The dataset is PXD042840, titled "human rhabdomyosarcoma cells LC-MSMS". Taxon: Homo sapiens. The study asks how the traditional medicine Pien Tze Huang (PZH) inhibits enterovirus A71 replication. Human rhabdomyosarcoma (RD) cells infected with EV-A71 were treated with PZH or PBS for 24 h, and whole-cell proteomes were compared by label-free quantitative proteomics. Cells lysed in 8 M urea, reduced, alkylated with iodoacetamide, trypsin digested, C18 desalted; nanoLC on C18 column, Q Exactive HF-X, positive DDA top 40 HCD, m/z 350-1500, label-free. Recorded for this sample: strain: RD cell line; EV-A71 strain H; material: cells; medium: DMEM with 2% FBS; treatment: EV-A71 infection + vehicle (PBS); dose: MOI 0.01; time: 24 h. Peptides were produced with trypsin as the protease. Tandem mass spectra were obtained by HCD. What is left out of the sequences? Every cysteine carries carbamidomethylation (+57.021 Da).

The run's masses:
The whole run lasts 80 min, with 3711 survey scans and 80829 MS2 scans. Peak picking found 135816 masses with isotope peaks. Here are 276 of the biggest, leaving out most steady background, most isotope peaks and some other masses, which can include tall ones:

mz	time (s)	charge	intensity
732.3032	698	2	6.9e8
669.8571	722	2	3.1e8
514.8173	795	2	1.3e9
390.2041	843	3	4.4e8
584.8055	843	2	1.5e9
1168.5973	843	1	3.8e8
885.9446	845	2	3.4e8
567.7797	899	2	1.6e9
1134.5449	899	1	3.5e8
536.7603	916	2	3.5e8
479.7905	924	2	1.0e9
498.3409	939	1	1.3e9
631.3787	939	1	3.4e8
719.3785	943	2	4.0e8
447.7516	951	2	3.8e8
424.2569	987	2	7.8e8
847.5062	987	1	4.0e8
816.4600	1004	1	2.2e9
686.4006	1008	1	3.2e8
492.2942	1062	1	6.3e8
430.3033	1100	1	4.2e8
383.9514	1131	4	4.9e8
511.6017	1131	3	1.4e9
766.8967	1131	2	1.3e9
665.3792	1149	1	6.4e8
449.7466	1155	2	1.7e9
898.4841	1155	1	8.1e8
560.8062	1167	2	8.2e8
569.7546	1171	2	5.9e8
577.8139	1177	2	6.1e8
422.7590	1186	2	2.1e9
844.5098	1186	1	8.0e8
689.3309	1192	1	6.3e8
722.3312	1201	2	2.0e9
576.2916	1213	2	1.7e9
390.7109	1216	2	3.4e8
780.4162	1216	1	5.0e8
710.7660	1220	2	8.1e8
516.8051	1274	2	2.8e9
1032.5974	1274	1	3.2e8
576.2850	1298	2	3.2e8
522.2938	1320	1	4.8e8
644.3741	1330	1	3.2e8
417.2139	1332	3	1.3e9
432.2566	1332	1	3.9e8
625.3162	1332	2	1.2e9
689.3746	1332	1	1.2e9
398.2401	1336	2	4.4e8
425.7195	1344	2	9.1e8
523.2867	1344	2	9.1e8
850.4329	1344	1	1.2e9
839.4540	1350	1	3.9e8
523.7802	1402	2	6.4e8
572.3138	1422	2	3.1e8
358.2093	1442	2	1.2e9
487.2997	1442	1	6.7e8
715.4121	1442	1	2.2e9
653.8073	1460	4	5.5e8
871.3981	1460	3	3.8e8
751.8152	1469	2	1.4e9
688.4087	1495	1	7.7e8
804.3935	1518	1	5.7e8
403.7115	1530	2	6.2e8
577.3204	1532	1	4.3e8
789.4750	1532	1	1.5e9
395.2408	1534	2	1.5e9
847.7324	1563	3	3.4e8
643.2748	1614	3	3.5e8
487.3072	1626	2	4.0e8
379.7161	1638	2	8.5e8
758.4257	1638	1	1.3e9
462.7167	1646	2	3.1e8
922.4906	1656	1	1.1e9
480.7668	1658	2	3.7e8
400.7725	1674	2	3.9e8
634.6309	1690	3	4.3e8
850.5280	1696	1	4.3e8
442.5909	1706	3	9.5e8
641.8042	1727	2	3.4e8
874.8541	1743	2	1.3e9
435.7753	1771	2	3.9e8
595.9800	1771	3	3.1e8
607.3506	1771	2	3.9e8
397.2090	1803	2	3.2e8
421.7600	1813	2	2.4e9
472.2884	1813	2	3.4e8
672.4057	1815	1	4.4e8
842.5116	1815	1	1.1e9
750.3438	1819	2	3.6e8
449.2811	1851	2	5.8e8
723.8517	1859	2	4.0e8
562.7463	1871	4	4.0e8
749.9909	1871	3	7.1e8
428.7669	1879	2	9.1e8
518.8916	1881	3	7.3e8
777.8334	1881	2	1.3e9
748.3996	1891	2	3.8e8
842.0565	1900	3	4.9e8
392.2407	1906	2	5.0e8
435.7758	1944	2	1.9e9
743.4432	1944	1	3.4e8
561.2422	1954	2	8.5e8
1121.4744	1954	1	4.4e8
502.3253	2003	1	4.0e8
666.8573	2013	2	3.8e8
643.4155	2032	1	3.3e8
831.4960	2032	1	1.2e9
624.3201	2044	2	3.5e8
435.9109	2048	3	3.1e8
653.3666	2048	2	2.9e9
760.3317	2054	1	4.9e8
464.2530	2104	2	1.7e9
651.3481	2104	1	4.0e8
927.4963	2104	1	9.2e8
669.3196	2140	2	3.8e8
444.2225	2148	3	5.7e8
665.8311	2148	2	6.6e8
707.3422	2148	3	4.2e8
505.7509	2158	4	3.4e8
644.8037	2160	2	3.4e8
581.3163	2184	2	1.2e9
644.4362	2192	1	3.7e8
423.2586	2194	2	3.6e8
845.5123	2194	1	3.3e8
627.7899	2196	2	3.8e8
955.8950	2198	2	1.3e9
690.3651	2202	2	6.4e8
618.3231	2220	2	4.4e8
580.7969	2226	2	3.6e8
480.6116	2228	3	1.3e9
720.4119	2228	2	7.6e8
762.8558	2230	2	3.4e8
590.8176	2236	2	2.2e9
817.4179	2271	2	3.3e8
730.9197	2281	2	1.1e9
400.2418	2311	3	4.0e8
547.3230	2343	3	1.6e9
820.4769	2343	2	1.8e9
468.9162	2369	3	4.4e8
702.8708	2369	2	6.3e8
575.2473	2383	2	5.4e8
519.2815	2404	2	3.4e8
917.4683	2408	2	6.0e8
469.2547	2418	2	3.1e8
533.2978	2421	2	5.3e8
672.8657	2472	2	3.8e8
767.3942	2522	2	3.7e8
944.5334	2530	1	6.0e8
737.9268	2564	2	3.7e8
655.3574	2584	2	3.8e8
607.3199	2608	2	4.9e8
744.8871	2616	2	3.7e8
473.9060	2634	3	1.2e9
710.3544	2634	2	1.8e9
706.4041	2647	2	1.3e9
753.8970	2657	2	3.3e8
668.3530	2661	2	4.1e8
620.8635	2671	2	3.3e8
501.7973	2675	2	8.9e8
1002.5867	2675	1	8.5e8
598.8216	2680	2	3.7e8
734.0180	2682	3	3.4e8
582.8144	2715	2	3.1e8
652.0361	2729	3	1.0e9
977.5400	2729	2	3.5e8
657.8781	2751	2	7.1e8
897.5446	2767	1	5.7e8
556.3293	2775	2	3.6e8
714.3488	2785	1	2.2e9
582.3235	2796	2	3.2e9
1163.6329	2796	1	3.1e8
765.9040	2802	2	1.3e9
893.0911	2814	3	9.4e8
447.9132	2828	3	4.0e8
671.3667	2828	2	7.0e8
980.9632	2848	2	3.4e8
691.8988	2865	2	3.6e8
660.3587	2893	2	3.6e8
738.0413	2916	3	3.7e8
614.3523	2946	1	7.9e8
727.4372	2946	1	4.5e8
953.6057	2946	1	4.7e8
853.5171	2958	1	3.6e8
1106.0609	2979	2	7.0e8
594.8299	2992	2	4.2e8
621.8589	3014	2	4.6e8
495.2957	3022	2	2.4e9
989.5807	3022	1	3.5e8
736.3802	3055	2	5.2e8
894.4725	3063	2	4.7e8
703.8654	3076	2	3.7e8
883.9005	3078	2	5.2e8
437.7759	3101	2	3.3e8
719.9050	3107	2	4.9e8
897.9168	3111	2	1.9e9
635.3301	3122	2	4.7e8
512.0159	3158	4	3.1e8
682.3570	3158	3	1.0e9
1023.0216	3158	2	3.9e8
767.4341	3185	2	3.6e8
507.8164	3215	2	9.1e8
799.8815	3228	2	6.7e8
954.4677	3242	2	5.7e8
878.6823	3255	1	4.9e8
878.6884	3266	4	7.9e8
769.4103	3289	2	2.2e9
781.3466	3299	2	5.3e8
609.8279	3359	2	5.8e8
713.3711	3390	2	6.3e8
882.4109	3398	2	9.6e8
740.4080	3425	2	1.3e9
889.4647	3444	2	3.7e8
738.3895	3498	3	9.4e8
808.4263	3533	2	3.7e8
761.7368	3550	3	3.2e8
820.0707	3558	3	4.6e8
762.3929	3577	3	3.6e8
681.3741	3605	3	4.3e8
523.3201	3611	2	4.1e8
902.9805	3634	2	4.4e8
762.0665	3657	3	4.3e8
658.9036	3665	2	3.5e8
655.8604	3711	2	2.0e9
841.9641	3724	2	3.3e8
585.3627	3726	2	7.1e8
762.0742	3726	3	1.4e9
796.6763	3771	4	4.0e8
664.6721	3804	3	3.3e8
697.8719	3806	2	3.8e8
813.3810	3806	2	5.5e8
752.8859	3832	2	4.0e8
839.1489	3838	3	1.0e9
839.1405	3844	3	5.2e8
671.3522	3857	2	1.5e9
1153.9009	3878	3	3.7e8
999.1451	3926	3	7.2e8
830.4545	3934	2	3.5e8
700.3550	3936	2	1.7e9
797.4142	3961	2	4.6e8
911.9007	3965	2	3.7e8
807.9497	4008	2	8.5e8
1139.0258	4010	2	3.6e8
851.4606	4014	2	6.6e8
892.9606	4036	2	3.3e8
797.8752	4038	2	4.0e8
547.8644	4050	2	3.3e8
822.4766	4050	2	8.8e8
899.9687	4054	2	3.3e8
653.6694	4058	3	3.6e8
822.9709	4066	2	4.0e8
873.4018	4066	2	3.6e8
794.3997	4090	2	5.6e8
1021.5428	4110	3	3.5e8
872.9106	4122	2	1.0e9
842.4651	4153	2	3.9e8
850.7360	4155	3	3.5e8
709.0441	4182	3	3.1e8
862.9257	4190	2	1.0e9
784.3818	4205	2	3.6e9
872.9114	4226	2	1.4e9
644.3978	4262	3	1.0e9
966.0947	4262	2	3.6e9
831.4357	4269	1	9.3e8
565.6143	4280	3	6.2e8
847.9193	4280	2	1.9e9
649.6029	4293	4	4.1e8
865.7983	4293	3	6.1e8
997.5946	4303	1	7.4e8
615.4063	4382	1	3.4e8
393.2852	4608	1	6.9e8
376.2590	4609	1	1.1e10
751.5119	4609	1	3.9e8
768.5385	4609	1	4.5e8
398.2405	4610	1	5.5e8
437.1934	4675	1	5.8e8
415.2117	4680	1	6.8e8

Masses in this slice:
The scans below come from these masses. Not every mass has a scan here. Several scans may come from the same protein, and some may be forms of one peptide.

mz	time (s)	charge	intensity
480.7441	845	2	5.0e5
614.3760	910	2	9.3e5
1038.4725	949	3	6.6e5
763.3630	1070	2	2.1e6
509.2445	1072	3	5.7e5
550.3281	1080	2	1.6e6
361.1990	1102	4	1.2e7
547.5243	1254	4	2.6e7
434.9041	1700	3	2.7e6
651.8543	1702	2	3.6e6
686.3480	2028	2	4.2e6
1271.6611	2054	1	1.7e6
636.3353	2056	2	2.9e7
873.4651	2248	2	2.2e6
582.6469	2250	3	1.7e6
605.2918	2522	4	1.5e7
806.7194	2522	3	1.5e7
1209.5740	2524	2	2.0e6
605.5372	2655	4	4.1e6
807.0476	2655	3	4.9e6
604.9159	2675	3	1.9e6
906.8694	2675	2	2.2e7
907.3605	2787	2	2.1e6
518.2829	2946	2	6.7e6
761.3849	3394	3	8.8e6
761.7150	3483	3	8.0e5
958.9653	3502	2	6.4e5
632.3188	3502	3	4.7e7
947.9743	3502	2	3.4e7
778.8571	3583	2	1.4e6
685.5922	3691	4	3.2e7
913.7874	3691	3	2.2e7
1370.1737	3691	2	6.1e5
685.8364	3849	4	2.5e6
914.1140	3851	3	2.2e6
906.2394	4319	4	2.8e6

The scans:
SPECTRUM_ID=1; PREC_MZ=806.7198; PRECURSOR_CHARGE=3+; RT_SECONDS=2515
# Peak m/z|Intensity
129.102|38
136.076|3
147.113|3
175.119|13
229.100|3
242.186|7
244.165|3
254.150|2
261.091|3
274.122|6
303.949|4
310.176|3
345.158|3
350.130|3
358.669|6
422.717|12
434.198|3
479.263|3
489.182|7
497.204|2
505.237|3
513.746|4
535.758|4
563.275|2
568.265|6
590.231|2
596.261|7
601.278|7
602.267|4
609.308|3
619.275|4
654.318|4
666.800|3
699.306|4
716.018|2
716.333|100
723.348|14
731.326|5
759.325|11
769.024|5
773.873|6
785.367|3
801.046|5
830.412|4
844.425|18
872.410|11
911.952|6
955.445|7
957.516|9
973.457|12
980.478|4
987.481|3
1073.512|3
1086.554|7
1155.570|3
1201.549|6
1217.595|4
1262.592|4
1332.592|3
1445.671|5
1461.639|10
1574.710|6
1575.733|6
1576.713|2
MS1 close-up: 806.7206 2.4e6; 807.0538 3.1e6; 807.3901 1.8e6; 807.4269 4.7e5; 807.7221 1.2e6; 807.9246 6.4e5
Proposed peptide: ICANHYITPMMELKPNAGSDR
Posterior probability: 0.99
Peaks accounted for:
175.12: y1
434.20: y4
505.24: y5
619.28: y6
716.33: y7
358.67: y7²⁺
844.43: y8
422.72: y8²⁺
957.52: y9
479.26: y9²⁺
1086.55: y10
1217.60: y11
609.31: y11²⁺
723.35: y13²⁺
773.87: y14²⁺
830.41: y15²⁺
911.95: y16²⁺
980.48: y17²⁺
769.02: y20³⁺
274.12: b2
345.16: b3
596.26: b5
759.33: b6
872.41: b7
973.46: b8
535.76: b9²⁺
1201.55: b10
601.28: b10²⁺
1332.59: b11
666.80: b11²⁺
1461.64: b12
731.33: b12²⁺
1574.71: b13
699.31: y7-NH3
955.45: b8-H2O
568.27: a5
801.05: p-NH3³⁺
229.10: int(PM)
242.19: int(LK)
261.09: int(ME)
489.18: int(PMME)
602.27: int(PMMEL)
136.08: Y immonium

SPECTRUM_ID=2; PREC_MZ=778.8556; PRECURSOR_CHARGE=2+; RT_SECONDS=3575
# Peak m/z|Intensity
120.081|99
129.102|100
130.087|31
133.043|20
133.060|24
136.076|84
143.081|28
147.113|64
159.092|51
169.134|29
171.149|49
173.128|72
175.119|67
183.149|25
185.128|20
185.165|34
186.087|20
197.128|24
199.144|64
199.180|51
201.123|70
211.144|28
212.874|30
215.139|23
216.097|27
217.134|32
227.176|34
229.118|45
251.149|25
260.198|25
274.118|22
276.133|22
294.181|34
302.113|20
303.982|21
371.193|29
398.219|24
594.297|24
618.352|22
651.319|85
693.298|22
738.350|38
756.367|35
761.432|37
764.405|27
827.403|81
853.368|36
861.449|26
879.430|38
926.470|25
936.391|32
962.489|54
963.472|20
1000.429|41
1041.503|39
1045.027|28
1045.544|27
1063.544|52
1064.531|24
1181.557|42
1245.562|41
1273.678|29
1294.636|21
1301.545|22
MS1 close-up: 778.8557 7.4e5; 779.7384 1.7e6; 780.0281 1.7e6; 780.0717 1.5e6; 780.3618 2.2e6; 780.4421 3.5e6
Proposed peptide: AAIDWFDGKEFSGN
Posterior probability: 0.85
Peaks accounted for:
133.06: y1
738.35: y7
853.37: y8
1000.43: y9
1301.55: y11
143.08: b2
371.19: b4
120.08: F immonium
159.09: W immonium

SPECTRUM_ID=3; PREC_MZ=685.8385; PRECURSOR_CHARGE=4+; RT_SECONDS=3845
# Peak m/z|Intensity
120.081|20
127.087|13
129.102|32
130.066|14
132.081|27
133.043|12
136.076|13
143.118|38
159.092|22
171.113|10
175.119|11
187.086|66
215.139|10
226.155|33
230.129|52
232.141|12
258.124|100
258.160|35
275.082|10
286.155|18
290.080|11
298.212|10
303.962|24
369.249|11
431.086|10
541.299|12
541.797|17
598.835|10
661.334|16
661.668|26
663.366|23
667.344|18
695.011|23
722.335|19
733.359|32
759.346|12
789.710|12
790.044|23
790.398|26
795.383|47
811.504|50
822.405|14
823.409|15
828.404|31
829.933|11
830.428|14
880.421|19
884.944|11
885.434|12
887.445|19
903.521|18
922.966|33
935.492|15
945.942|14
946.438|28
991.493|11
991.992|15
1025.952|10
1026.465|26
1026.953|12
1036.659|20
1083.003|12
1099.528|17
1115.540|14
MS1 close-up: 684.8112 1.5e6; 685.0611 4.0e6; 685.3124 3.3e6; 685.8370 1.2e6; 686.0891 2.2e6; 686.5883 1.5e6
Proposed peptide: AWVWN[Deamidated]THADFADECPKPELLAIR
Posterior probability: 0.90
Peaks accounted for:
175.12: y1
811.50: y7
1036.66: y9
663.37: y11²⁺
829.93: y14²⁺
887.45: y15²⁺
922.97: y16²⁺
991.49: y17²⁺
661.33: y17³⁺
695.01: y18³⁺
1099.53: y19²⁺
733.36: y19³⁺
795.38: y20³⁺
828.40: y21³⁺
258.12: b2
759.35: b6
230.13: a2
226.16: int(PK)
258.16: int(WV-CO)
286.16: int(WV)
290.08: int(EC)
298.21: int(LLA)
120.08: F immonium
133.04: C(cam) immonium
159.09: W immonium
661.67: y17³⁺ M+1
830.43: y14²⁺ M+1
991.99: y17²⁺ M+1

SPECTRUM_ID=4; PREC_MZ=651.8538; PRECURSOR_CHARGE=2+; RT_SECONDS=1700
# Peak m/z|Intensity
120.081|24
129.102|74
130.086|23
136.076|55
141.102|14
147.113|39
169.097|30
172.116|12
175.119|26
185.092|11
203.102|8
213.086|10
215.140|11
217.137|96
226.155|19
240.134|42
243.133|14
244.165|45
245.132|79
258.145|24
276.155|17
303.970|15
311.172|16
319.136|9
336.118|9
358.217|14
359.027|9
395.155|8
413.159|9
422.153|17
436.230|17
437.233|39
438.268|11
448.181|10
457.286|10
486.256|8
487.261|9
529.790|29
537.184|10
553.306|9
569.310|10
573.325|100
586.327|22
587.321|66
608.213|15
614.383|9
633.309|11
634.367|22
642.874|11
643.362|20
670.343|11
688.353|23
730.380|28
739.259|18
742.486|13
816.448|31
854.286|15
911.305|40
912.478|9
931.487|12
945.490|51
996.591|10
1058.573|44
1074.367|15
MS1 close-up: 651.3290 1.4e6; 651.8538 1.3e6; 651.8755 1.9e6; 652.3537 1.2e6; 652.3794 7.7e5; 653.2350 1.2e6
Proposed peptide: MLIEKDPSLEK
Posterior probability: 0.99
Peaks accounted for:
147.11: y1
276.16: y2
573.33: y5
688.35: y6
816.45: y7
945.49: y8
1058.57: y9
529.79: y9²⁺
586.33: y10²⁺
245.13: b2
358.22: b3
487.26: b4
730.38: b6
129.10: y1-H2O
130.09: y1-NH3
258.15: y2-H2O
670.34: y6-H2O
217.14: a2
185.09: int(PS)
213.09: int(DP)
215.14: int(IE-CO)
243.13: int(IE)
486.26: int(IEKD)

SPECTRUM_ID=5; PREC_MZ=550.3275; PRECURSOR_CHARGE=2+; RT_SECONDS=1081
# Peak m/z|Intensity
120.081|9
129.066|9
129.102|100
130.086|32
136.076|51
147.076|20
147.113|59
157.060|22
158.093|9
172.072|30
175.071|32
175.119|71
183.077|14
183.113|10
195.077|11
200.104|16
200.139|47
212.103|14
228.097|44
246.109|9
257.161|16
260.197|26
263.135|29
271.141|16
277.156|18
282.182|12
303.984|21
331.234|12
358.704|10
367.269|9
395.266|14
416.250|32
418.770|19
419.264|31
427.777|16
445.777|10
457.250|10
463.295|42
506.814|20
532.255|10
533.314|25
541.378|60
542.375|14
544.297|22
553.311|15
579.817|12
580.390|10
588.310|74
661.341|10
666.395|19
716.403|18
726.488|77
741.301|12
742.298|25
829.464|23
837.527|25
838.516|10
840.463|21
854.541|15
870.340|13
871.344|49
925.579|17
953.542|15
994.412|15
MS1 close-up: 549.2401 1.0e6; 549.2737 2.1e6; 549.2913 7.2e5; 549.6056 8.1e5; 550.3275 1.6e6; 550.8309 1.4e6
Proposed peptide: SSAQGKPLALK
Posterior probability: 0.99
Peaks accounted for:
147.11: y1
260.20: y2
331.23: y3
726.49: y7
854.54: y8
427.78: y8²⁺
925.58: y9
463.30: y9²⁺
506.81: y10²⁺
175.07: b2
246.11: b3
840.46: b9
953.54: b10
129.10: y1-H2O
130.09: y1-NH3
837.53: y8-NH3
419.26: y8-NH3²⁺
157.06: b2-H2O
228.10: b3-H2O
271.14: b6-H2O²⁺
147.08: a2
282.18: int(PLA)
395.27: int(PLAL)

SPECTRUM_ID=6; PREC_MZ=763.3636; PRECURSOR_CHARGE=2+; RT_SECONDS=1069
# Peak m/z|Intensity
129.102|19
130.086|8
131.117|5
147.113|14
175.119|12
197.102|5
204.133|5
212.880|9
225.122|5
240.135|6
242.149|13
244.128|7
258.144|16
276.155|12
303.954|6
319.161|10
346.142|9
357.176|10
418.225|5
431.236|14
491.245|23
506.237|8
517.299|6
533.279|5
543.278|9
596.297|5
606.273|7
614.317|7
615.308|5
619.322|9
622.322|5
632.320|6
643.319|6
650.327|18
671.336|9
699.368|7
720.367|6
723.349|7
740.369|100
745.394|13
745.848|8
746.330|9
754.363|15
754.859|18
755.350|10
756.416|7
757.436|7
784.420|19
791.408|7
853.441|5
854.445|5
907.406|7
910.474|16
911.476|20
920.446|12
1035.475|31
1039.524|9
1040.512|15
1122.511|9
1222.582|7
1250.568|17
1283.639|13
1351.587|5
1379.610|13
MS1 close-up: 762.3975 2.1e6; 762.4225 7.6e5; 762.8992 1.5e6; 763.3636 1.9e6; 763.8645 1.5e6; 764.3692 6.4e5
Proposed peptide: GRYEITAEDSQEK
Posterior probability: 0.99
Peaks accounted for:
147.11: y1
276.16: y2
491.25: y4
606.27: y5
907.41: y8
506.24: b4
619.32: b5
720.37: b6
791.41: b7
920.45: b8
1035.48: b9
1122.51: b10
1250.57: b11
1379.61: b12
129.10: y1-H2O
130.09: y1-NH3
258.14: y2-H2O
197.10: b2-NH3
754.36: p-H2O²⁺
754.86: p-H2O²⁺ M+1

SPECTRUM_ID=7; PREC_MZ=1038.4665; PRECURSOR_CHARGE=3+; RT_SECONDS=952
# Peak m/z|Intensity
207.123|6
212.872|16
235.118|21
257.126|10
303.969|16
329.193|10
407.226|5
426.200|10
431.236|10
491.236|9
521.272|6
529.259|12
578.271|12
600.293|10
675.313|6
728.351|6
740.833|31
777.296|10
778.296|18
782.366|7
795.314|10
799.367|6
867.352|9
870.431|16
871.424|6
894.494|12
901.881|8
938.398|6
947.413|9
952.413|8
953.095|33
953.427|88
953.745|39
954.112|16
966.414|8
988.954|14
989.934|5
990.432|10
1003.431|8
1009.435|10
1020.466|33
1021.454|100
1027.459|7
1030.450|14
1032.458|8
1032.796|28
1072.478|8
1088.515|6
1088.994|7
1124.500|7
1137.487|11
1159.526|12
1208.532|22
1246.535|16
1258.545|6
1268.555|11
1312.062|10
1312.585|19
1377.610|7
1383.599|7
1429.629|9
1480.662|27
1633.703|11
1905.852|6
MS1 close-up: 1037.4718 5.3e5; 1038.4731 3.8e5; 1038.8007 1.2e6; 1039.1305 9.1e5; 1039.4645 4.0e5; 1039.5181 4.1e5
Proposed peptide: AGQPHSSSDAAQAPAEQPHSSSDAAQAPCPR
Posterior probability: 0.99
Peaks accounted for:
529.26: y4
600.29: y5
728.35: y6
870.43: y8
1072.48: y10
1159.53: y11
1246.54: y12
1383.60: y13
1480.66: y14
740.83: y14²⁺
1905.85: y18
953.43: y18²⁺
988.95: y19²⁺
1088.52: y21²⁺
1268.56: y25²⁺
1312.06: y26²⁺
953.10: y28³⁺
257.13: b3
491.24: b5
578.27: b6
867.35: b9
938.40: b10
1009.44: b11
1137.49: b12
1208.53: b13
1633.70: b17
1021.45: b21²⁺
782.37: y7-NH3
1032.46: p-H2O³⁺
1032.80: p-NH3³⁺
207.12: int(PH-CO)
235.12: int(PH)
426.20: int(PAEQ)

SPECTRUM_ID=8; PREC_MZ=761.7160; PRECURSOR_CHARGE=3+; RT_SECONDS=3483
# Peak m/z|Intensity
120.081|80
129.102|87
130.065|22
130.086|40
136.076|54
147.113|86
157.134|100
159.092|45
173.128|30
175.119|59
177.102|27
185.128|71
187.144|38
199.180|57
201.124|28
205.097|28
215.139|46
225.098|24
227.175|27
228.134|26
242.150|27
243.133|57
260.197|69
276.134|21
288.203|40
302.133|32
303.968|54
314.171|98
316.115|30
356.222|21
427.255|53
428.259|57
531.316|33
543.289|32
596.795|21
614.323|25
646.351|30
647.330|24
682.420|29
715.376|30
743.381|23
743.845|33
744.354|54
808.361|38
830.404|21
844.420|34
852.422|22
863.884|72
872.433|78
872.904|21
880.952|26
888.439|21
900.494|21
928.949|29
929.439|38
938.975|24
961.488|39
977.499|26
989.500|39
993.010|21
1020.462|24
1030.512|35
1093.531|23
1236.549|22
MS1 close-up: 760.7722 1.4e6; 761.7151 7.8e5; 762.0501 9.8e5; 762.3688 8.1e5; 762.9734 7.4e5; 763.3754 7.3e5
Proposed peptide: AIELLQEFSDQHPEN[Deamidated]AAEIK
Posterior probability: 0.98
Peaks accounted for:
147.11: y1
260.20: y2
531.32: y5
872.43: y8
743.85: y13²⁺
808.36: y14²⁺
185.13: b2
314.17: b3
427.26: b4
129.10: y1-H2O
130.09: y1-NH3
863.88: y15-NH3²⁺
157.13: a2
316.12: int(EN[Deamidated]A)
120.08: F immonium

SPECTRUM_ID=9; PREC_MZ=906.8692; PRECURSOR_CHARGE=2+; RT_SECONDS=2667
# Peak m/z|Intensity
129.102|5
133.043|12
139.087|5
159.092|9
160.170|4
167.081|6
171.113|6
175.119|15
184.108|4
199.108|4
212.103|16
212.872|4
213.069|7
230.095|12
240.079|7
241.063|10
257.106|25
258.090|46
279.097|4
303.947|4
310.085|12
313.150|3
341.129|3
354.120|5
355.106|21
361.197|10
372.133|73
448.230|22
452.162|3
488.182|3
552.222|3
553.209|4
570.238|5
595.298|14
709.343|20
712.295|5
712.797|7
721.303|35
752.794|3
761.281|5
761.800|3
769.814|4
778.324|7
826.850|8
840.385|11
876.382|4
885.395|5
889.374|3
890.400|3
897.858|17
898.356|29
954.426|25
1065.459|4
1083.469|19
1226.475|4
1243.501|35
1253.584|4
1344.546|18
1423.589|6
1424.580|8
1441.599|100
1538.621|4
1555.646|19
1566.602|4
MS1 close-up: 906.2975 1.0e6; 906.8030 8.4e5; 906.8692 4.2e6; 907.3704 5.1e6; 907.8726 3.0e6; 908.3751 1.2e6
Proposed peptide: CPNPTCENMNFSWR
Posterior probability: 0.99
Peaks accounted for:
175.12: y1
361.20: y2
448.23: y3
595.30: y4
709.34: y5
840.39: y6
954.43: y7
1083.47: y8
1243.50: y9
1344.55: y10
1441.60: y11
721.30: y11²⁺
1555.65: y12
778.32: y12²⁺
826.85: y13²⁺
258.09: b2
372.13: b3
570.24: b5
1065.46: y8-H2O
1226.48: y9-NH3
1423.59: y11-H2O
1424.58: y11-NH3
712.30: y11-H2O²⁺
1538.62: y12-NH3
769.81: y12-NH3²⁺
240.08: b2-H2O
354.12: b3-H2O
355.11: b3-NH3
452.16: b4-NH3
552.22: b5-H2O
553.21: b5-NH3
133.04: a1
230.10: a2
897.86: p-H2O²⁺
898.36: p-NH3²⁺
171.11: int(PT-CO)
184.11: int(PN-CO)
199.11: int(PT)
212.10: int(PN)
313.15: int(NPT)
488.18: int(PTCE)
159.09: W immonium
712.80: y11-H2O²⁺ M+1

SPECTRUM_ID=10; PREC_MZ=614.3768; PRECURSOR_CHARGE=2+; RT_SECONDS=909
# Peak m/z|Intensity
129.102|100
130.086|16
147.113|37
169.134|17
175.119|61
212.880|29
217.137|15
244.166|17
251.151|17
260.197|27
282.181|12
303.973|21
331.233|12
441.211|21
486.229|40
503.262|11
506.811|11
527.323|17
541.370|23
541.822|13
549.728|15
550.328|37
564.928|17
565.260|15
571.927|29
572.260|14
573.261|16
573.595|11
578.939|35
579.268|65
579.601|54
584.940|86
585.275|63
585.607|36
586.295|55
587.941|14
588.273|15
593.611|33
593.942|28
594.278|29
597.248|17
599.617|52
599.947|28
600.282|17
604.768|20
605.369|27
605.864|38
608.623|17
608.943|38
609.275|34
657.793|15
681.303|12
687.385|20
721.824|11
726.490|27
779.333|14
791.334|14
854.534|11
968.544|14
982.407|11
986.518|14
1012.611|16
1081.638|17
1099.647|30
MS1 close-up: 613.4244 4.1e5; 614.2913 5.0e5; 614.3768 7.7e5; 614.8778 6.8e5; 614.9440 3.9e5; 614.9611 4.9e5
Against scan 5, this peptide measures about 128.10 Da heavier. The peaks in common include that scan's y1, y2, y3, y7, y8 and y10²⁺. Moved by the same mass: that scan's b9 to 968.54 (b10 here), b10 to 1081.64 (b11 here).
Proposed peptide: KSSAQGKPLALK
Posterior probability: 0.99
Peaks accounted for:
147.11: y1
260.20: y2
331.23: y3
541.37: y5
726.49: y7
854.53: y8
1012.61: y10
506.81: y10²⁺
1099.65: y11
550.33: y11²⁺
687.39: b7
968.54: b10
1081.64: b11
129.10: y1-H2O
130.09: y1-NH3
541.82: y11-NH3²⁺
605.37: p-H2O²⁺
605.86: p-NH3²⁺
282.18: int(PLA)

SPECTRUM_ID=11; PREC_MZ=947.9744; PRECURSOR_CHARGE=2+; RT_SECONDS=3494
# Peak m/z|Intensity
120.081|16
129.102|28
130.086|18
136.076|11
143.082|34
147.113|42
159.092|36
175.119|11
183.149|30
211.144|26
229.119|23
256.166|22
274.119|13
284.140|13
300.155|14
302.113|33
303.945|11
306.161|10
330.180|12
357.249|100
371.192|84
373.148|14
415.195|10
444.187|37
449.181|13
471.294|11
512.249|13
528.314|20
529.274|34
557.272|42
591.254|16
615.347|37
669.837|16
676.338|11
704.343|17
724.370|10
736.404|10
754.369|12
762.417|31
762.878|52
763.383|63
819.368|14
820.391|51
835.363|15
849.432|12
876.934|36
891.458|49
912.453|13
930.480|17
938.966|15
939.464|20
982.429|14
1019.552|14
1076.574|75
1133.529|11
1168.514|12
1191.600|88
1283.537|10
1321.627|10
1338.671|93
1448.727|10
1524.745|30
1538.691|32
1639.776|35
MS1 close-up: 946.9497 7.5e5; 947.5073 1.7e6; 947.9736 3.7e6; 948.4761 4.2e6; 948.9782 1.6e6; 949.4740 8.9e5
Compared with scan 2, this peptide measures about 338.24 Da heavier. Recurring here: scan 2's b2 and b4. Shifted by that mass: that scan's y1 to 471.29 (y4 here), y7 to 1076.57 (y10 here), y8 to 1191.60 (y11 here), y9 to 1338.67 (y12 here), y11 to 1639.78 (y14 here).
Proposed peptide: AAIDWFDGKEFSGNPIK
Posterior probability: 0.99
Peaks accounted for:
147.11: y1
357.25: y3
471.29: y4
528.31: y5
615.35: y6
762.42: y7
891.46: y8
1019.55: y9
1076.57: y10
1191.60: y11
1338.67: y12
669.84: y12²⁺
1524.75: y13
762.88: y13²⁺
1639.78: y14
820.39: y14²⁺
876.93: y15²⁺
912.45: y16²⁺
143.08: b2
256.17: b3
371.19: b4
557.27: b5
704.34: b6
819.37: b7
1133.53: b10
1538.69: b14
129.10: y1-H2O
130.09: y1-NH3
754.37: y13-NH3²⁺
529.27: a5
938.97: p-H2O²⁺
939.46: p-NH3²⁺
183.15: int(PI-CO)
211.14: int(PI)
229.12: int(ID)
274.12: int(DW-CO)
300.16: int(AID)
302.11: int(DW)
415.20: int(IDW)
449.18: int(DWF)
120.08: F immonium
159.09: W immonium
763.38: y13²⁺ M+1

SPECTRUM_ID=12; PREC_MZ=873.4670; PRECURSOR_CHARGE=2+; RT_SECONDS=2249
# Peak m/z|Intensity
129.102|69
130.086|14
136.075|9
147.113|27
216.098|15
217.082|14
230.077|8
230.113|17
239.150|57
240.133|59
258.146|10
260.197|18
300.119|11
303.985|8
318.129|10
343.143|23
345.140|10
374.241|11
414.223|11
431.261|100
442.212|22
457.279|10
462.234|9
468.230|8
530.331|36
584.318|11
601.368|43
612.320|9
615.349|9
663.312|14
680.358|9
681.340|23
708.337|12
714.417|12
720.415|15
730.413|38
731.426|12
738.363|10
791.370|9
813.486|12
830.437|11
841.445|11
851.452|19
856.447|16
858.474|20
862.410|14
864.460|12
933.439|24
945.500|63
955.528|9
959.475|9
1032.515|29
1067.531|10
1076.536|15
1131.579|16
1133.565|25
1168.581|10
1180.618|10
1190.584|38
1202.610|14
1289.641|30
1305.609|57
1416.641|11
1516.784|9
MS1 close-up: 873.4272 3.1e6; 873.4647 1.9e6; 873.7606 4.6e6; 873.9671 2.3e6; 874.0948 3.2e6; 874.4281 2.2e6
Proposed peptide: KTNLSAVVAAQSNWEK
Posterior probability: 0.99
Peaks accounted for:
147.11: y1
462.23: y3
663.31: y5
791.37: y6
862.41: y7
933.44: y8
1032.52: y9
1131.58: y10
1202.61: y11
1289.64: y12
1516.78: y14
457.28: b4
615.35: b6
714.42: b7
813.49: b8
129.10: y1-H2O
130.09: y1-NH3
258.15: y2-H2O
864.46: p-H2O²⁺

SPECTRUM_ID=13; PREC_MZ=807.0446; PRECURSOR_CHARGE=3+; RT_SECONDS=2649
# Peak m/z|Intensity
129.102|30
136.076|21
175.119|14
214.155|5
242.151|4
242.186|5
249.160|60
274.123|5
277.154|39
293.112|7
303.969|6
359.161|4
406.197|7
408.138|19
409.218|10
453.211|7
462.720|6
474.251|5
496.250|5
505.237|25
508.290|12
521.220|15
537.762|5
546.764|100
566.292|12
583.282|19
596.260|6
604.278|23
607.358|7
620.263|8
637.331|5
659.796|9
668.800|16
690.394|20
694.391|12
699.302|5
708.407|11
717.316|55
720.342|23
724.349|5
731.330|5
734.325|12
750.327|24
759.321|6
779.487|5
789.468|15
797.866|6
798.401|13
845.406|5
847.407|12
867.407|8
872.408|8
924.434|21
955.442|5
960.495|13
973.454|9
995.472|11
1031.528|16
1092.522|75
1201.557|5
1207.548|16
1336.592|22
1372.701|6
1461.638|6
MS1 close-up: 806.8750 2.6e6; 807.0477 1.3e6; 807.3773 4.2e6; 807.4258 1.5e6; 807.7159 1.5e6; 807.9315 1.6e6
Against scan 1, the neutral mass is about 0.97 Da heavier. Recurring here: that scan's b5, b6, b7, b8, b10, b12, y1 and y5. Shifted by that mass, divided by the ion's charge: scan 1's y6 to 620.26, y7 to 717.32, y7²⁺ to 359.16, y8 to 845.41.
Proposed peptide: ICANHYITPMMELKPN[Deamidated]AGSDR
Posterior probability: 0.99
Peaks accounted for:
175.12: y1
505.24: y5
620.26: y6
717.32: y7
359.16: y7²⁺
845.41: y8
274.12: b2
596.26: b5
759.32: b6
872.41: b7
973.45: b8
1201.56: b10
1461.64: b12
699.30: y7-H2O
955.44: b8-H2O
731.33: a6
136.08: Y immonium

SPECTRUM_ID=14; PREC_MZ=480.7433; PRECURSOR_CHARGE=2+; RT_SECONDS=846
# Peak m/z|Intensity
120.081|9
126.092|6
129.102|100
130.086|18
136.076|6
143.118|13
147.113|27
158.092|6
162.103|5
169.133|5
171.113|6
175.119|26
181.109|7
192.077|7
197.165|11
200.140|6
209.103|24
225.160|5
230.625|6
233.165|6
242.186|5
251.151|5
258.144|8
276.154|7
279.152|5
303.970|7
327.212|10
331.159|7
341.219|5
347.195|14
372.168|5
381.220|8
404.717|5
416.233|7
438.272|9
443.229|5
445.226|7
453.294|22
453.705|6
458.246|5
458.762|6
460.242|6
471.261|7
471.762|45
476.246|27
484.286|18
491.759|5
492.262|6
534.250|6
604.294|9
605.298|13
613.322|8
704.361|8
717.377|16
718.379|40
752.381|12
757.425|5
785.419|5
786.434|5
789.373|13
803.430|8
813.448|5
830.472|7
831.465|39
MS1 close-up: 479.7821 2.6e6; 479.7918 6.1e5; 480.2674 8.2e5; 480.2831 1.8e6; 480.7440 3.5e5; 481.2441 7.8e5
Proposed peptide: AHYIEAEK
Posterior probability: 0.99
Peaks accounted for:
147.11: y1
276.15: y2
347.20: y3
752.38: y6
445.23: y7²⁺
209.10: b2
372.17: b3
129.10: y1-H2O
130.09: y1-NH3
258.14: y2-H2O
181.11: a2
136.08: Y immonium
Further peaks fit a co-eluting peptide: RVLDETAR, charge 2, m/z 480.27; its peaks: y1 175.12, y4 476.25, b4 484.29, y6 704.36, b7 785.42, y7 803.43

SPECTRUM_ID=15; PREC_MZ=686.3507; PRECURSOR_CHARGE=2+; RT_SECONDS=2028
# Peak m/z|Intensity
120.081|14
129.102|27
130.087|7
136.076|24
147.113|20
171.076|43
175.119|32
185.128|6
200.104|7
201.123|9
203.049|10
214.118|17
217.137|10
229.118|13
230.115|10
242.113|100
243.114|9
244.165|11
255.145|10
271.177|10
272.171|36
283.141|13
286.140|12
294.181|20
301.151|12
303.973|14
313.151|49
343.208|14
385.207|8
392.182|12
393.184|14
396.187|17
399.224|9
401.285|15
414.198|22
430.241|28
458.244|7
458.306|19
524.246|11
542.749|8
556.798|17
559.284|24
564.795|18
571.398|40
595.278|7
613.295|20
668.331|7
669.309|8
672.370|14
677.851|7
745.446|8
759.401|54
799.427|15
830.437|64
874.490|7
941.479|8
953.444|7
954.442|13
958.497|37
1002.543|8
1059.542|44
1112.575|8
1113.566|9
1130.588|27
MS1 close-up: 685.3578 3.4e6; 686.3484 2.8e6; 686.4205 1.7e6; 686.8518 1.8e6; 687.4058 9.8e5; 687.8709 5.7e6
Proposed peptide: [Acetyl]-AGAATQASLESAPR
Posterior probability: 0.99
Peaks accounted for:
175.12: y1
272.17: y2
343.21: y3
430.24: y4
559.28: y5
672.37: y6
759.40: y7
830.44: y8
958.50: y9
1059.54: y10
1130.59: y11
171.08: b2
242.11: b3
313.15: b4
414.20: b5
613.30: b7
255.15: y2-NH3
1112.58: y11-H2O
396.19: b5-H2O
524.25: b6-H2O
595.28: b7-H2O
214.12: a3
200.10: int(QA)
201.12: int(SL)
230.12: int(TQ)
283.14: int(ATQ-H2O)
301.15: int(ATQ)

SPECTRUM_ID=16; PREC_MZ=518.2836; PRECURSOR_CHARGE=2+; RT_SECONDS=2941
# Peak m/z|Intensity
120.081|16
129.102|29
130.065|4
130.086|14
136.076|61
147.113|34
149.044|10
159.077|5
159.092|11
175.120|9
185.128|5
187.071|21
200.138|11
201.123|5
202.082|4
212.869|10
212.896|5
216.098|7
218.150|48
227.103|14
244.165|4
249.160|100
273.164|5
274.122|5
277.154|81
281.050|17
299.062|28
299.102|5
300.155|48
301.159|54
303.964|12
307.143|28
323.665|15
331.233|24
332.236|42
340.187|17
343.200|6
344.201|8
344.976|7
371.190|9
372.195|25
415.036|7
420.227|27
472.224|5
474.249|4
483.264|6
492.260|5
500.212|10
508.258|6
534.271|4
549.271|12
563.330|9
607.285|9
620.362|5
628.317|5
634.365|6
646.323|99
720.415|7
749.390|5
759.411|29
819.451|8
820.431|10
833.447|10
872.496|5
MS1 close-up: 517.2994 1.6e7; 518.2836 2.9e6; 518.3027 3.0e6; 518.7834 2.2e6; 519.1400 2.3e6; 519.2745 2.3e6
Proposed peptide: YLIPELCK
Posterior probability: 0.99
Peaks accounted for:
147.11: y1
307.14: y2
420.23: y3
549.27: y4
646.32: y5
323.67: y5²⁺
759.41: y6
872.50: y7
277.15: b2
129.10: y1-H2O
130.09: y1-NH3
628.32: y5-H2O
249.16: a2
227.10: int(PE)
274.12: int(LC)
340.19: int(IPE)
136.08: Y immonium

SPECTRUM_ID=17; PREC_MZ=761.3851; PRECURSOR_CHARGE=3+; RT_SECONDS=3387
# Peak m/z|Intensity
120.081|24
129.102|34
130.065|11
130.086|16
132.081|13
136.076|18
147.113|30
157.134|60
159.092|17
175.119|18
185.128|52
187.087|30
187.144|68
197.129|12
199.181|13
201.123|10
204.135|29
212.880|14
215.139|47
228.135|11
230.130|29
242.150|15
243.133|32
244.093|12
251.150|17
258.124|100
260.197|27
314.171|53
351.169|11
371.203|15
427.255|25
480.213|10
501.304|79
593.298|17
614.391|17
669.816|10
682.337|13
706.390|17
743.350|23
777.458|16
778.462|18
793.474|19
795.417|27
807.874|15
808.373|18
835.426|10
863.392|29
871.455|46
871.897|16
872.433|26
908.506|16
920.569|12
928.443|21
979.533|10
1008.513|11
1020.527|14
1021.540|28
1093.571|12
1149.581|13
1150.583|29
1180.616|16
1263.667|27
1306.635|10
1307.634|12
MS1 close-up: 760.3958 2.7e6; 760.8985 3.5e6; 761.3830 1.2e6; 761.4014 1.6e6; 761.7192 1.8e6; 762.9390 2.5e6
Compared with scan 8, this peptide measures about 0.99 Da lighter. Shared peaks include that scan's b2, b3, b4, y1 and y2. Shifted by that mass, divided by the ion's charge: that scan's y8 to 871.46, y13²⁺ to 743.35, y14²⁺ to 807.87.
Proposed peptide: AIELLQEFSDQHPENAAEIK
Posterior probability: 0.99
Peaks accounted for:
147.11: y1
260.20: y2
871.46: y8
1008.51: y9
669.82: y12²⁺
743.35: y13²⁺
807.87: y14²⁺
871.90: y15²⁺
928.44: y16²⁺
185.13: b2
314.17: b3
427.26: b4
129.10: y1-H2O
130.09: y1-NH3
863.39: y15-NH3²⁺
157.13: a2
120.08: F immonium
808.37: y14²⁺ M+1
Further peaks fit a co-eluting peptide: ITQSNAILCYIAR, charge 2, m/z 761.91; its peaks: y1 175.12, b2 215.14, y5 682.34, y6 795.42, y7 908.51, y8 979.53, y10 1180.62

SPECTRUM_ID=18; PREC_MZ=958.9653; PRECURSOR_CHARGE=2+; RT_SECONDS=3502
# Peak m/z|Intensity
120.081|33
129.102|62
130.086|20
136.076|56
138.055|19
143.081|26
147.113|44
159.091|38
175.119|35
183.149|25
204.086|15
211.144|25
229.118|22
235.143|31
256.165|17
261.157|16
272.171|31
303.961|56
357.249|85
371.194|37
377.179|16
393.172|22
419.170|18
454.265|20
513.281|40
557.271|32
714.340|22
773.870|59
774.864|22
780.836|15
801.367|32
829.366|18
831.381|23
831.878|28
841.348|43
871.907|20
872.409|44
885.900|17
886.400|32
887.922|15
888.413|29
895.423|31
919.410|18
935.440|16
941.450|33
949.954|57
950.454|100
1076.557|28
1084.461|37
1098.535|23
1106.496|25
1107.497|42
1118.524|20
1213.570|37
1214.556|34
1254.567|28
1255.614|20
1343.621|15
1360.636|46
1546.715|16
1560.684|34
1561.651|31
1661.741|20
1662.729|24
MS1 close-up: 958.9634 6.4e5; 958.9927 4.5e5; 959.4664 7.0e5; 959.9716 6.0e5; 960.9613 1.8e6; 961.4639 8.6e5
Compared with scan 11, the neutral mass is about 21.98 Da heavier. Recurring here: that scan's b2, b3, b4, b5, y1, y3 and y10. Shifted by that mass: that scan's b7 to 841.35, b14 to 1560.68, y11 to 1213.57, y12 to 1360.64, y13 to 1546.72.
Proposed peptide: AAIDWFDGKEFSGNPIK + a sodium ion in place of a proton (+21.982 Da) (site open)
Posterior probability: 0.90
Peaks accounted for:
147.11: y1
357.25: y3
1076.56: y10
1213.57: y11
1360.64: y12
1546.72: y13
773.87: y13²⁺
1661.74: y14
831.38: y14²⁺
887.92: y15²⁺
143.08: b2
256.17: b3
371.19: b4
557.27: b5
841.35: b7
1560.68: b14
780.84: b14²⁺
829.37: b15²⁺
885.90: b16²⁺
129.10: y1-H2O
130.09: y1-NH3
454.27: y4-NH3
1343.62: y12-NH3
949.95: p-H2O²⁺
950.45: p-NH3²⁺
183.15: int(PI-CO)
211.14: int(PI)
229.12: int(ID)
120.08: F immonium
159.09: W immonium
831.88: y14²⁺ M+1
886.40: b16²⁺ M+1

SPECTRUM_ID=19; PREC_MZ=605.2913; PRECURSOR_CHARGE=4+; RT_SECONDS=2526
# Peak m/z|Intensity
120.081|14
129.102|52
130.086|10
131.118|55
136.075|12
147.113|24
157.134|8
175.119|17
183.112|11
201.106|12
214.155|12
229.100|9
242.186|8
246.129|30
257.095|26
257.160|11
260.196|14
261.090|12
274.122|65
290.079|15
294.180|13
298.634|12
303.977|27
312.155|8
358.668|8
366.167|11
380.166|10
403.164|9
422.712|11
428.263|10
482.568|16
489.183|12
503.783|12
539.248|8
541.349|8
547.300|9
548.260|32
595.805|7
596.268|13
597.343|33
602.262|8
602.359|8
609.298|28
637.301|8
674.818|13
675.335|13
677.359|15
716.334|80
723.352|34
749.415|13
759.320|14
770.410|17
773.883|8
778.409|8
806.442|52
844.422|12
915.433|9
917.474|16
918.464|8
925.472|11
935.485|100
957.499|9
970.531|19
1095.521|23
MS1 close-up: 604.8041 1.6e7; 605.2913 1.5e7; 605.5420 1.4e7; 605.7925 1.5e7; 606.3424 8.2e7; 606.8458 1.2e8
The same neutral mass as scan 1, at another charge and at about the same time. Shared peaks include scan 1's y7, y7²⁺, y8, y8²⁺, y9, y11²⁺, y13²⁺ and y14²⁺.
Proposed peptide: ICANHYITPMMELKPNAGSDR
Posterior probability: 0.99
Peaks accounted for:
175.12: y1
716.33: y7
358.67: y7²⁺
844.42: y8
422.71: y8²⁺
957.50: y9
609.30: y11²⁺
674.82: y12²⁺
723.35: y13²⁺
482.57: y13³⁺
773.88: y14²⁺
274.12: b2
596.27: b5
298.63: b5²⁺
759.32: b6
380.17: b6²⁺
602.26: y6-NH3
246.13: a2
489.18: int(PMME)
136.08: Y immonium
Further peaks fit a co-eluting peptide: LCEGFNEVLK, charge 2, m/z 604.80; its peaks: y1 147.11, y2 260.20, b3 403.16, y6 749.42, y7 806.44, y8 935.49

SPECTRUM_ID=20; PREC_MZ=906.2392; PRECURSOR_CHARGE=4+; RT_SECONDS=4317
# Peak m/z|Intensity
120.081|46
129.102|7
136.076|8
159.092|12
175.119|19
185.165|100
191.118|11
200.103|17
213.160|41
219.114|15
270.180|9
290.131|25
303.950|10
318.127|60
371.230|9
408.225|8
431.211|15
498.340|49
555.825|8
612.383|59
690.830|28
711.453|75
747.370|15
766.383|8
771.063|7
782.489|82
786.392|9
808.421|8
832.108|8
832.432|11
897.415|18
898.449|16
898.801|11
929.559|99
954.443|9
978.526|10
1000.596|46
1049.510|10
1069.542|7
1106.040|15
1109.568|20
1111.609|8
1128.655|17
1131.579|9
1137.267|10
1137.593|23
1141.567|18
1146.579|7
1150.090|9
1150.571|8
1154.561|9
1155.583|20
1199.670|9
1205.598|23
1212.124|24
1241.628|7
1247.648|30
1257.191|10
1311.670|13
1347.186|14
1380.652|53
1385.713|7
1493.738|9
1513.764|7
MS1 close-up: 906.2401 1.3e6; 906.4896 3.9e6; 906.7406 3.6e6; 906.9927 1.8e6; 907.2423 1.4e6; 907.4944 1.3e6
Proposed peptide: VIGTLEEVHMPQN[Deamidated]GINHPGITALAQAFAVNPLLR
Posterior probability: 0.65
Alternatives: VIGTLEEVHMPQNGIN[Deamidated]HPGITALAQAFAVNPLLR (0.15)
The peaks do not settle the modification site.
Peaks accounted for (top candidate):
175.12: y1
498.34: y4
612.38: y5
711.45: y6
782.49: y7
929.56: y8
1000.60: y9
1128.66: y10
1257.19: y24²⁺
1137.27: y32³⁺
213.16: b2
270.18: b3
371.23: b4
978.53: b9
1109.57: b10
1069.54: b20²⁺
1155.58: b22²⁺
1212.12: b23²⁺
808.42: b23³⁺
1247.65: b24²⁺
832.11: b24³⁺
1311.67: b25²⁺
1347.19: b26²⁺
1146.58: b22-H2O²⁺
185.17: a2
191.12: int(AF-CO)
200.10: int(AQ)
219.11: int(AF)
120.08: F immonium
1137.59: y32³⁺ M+1

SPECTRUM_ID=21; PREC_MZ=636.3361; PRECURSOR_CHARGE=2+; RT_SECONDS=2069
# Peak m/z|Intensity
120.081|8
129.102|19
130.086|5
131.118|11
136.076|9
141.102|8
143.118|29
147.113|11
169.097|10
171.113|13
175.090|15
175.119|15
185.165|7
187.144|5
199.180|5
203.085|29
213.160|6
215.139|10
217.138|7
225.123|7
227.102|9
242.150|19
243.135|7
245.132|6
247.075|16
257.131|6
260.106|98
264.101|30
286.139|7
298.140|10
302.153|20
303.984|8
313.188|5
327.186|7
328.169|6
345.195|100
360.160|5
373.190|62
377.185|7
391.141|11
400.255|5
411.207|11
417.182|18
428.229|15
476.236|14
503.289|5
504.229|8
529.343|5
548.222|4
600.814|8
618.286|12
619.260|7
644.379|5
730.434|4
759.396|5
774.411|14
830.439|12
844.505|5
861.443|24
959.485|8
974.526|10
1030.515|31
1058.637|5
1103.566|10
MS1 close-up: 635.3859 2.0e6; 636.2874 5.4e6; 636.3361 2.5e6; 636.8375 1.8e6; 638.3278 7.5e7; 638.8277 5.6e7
Proposed peptide: LQAEADDLQIR
Posterior probability: 0.90
Peaks accounted for:
175.12: y1
529.34: y4
644.38: y5
759.40: y6
830.44: y7
959.49: y8
1030.52: y9
242.15: b2
313.19: b3
225.12: b2-NH3

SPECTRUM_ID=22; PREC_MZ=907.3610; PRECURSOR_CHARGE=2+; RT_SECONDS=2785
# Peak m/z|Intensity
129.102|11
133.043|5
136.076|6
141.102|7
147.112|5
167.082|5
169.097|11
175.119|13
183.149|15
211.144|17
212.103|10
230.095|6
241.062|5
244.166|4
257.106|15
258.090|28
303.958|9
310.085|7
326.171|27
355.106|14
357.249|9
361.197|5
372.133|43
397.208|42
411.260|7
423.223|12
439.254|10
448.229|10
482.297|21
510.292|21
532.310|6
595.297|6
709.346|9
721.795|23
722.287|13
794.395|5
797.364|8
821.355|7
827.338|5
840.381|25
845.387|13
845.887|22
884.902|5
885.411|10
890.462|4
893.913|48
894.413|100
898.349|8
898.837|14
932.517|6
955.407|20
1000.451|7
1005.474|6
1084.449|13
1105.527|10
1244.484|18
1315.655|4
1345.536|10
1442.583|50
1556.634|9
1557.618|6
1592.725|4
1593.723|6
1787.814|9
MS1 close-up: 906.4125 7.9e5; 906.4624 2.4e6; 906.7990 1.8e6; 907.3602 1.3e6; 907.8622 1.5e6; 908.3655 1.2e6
Against scan 9, this peptide measures about 0.98 Da heavier. Shared peaks include scan 9's b2, b3, y1, y2, y3, y4, y5 and y6. Shifted by that mass: scan 9's y7 to 955.41, y8 to 1084.45, y9 to 1244.48, y10 to 1345.54, y11 to 1442.58.
Proposed peptide: CPNPTCEN[Deamidated]MNFSWR
Posterior probability: 0.99
Peaks accounted for:
175.12: y1
361.20: y2
448.23: y3
595.30: y4
709.35: y5
840.38: y6
955.41: y7
1084.45: y8
1244.48: y9
1345.54: y10
1442.58: y11
721.80: y11²⁺
1556.63: y12
827.34: y13²⁺
258.09: b2
372.13: b3
355.11: b3-NH3
133.04: a1
230.10: a2
898.35: p-H2O²⁺
898.84: p-NH3²⁺

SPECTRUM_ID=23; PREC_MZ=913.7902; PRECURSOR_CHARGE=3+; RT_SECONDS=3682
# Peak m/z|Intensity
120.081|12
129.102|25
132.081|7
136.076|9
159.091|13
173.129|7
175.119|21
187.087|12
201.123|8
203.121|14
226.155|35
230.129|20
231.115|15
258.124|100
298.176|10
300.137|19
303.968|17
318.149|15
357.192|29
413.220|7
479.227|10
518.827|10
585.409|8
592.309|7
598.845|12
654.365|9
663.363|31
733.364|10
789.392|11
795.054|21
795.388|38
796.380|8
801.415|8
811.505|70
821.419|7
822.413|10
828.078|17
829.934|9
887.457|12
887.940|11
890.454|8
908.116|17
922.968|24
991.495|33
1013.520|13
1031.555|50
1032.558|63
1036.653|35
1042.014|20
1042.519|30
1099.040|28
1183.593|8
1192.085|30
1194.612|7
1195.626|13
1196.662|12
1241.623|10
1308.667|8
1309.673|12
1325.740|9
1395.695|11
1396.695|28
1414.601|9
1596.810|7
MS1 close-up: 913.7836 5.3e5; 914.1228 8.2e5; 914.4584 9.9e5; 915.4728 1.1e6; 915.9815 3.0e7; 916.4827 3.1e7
Compared with scan 3, this peptide measures about 0.98 Da lighter. Recurring here: scan 3's y1, y7, y9, y11²⁺, y14²⁺, y15²⁺, y16²⁺ and y17²⁺. Shifted by that mass, divided by the ion's charge: that scan's y19²⁺ to 1099.04, y20³⁺ to 795.05, y21³⁺ to 828.08.
Proposed peptide: AWVWNTHADFADECPKPELLAIR
Posterior probability: 0.99
Peaks accounted for:
175.12: y1
585.41: y5
811.51: y7
1036.65: y9
518.83: y9²⁺
598.85: y10²⁺
1325.74: y11
663.36: y11²⁺
829.93: y14²⁺
887.46: y15²⁺
922.97: y16²⁺
991.50: y17²⁺
1042.01: y18²⁺
1099.04: y19²⁺
1192.09: y20²⁺
795.05: y20³⁺
1241.62: y21²⁺
828.08: y21³⁺
258.12: b2
357.19: b3
1414.60: b12
654.37: y11-H2O²⁺
821.42: y14-NH3²⁺
230.13: a2
908.12: p-NH3³⁺
226.16: int(PK)
120.08: F immonium
159.09: W immonium
795.39: y20³⁺ M+1
1042.52: y18²⁺ M+1

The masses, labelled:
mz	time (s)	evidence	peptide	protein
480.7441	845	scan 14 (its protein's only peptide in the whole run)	AHYIEAEK	SIX2 (rests on one peptide)
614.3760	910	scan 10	KSSAQGKPLALK	RANGAP1
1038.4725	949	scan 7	AGQPHSSSDAAQAPAEQPHSSSDAAQAPCPR	MPG
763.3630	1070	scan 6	GRYEITAEDSQEK	PHAX
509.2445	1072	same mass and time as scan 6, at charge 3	GRYEITAEDSQEK	PHAX
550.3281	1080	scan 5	SSAQGKPLALK	RANGAP1
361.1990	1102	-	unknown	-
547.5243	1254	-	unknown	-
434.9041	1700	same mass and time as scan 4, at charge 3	MLIEKDPSLEK	PPHLN1
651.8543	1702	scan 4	MLIEKDPSLEK	PPHLN1
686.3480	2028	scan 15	[Acetyl]-AGAATQASLESAPR	QTRT1
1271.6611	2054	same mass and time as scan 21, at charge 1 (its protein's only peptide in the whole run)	LQAEADDLQIR	GOLGA3 (rests on one peptide)
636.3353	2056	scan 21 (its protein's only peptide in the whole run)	LQAEADDLQIR	GOLGA3 (rests on one peptide)
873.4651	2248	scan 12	KTNLSAVVAAQSNWEK	SRP72
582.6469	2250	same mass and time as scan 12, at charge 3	KTNLSAVVAAQSNWEK	SRP72
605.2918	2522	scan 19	ICANHYITPMMELKPNAGSDR	RANBP1
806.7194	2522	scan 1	ICANHYITPMMELKPNAGSDR	RANBP1
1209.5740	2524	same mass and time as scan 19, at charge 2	ICANHYITPMMELKPNAGSDR	RANBP1
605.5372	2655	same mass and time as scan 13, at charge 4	ICANHYITPMMELKPN[Deamidated]AGSDR	RANBP1
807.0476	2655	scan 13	ICANHYITPMMELKPN[Deamidated]AGSDR	RANBP1
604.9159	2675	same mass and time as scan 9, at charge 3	CPNPTCENMNFSWR	FUS
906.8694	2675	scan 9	CPNPTCENMNFSWR	FUS
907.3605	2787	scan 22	CPNPTCEN[Deamidated]MNFSWR	FUS
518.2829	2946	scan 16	YLIPELCK	APIP
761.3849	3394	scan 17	AIELLQEFSDQHPENAAEIK	SRP72
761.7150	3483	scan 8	AIELLQEFSDQHPEN[Deamidated]AAEIK	SRP72
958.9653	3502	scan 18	AAIDWFDGKEFSGNPIK with a sodium ion in place of a proton (+21.982 Da) (unlocalised)	FUS
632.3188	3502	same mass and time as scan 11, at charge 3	AAIDWFDGKEFSGNPIK	FUS
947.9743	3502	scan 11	AAIDWFDGKEFSGNPIK	FUS
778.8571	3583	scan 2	AAIDWFDGKEFSGN	FUS
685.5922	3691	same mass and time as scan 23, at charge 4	AWVWNTHADFADECPKPELLAIR	RANBP1
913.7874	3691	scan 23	AWVWNTHADFADECPKPELLAIR	RANBP1
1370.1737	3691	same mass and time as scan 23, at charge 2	AWVWNTHADFADECPKPELLAIR	RANBP1
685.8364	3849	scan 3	AWVWN[Deamidated]THADFADECPKPELLAIR	RANBP1
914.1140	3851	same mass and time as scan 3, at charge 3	AWVWN[Deamidated]THADFADECPKPELLAIR	RANBP1
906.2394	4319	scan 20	VIGTLEEVHMPQN[Deamidated]GINHPGITALAQAFAVNPLLR (uncertain)	RANGAP1, if the peptide is right

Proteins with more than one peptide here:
- Scans 1, 3, 13, 19 and 23: 2 peptides of Ran-specific GTPase-activating protein (RANBP1, P43487). These scans cover residues 98-141 of its 201 residues.
- Scans 2, 9, 11, 18 and 22: 3 peptides of RNA-binding protein FUS (FUS, P35637). These scans cover residues 349-365 and 428-441 of its 526 residues.
- Scans 5 and 10: 2 peptides of Ran GTPase-activating protein 1 (RANGAP1, P46060). These scans cover residues 172-183 of its 587 residues. Scan 20 may belong here too.
- Scans 8, 12 and 17: 2 peptides of Signal recognition particle subunit SRP72 (SRP72, O76094). These scans cover residues 148-163 and 357-376 of its 671 residues.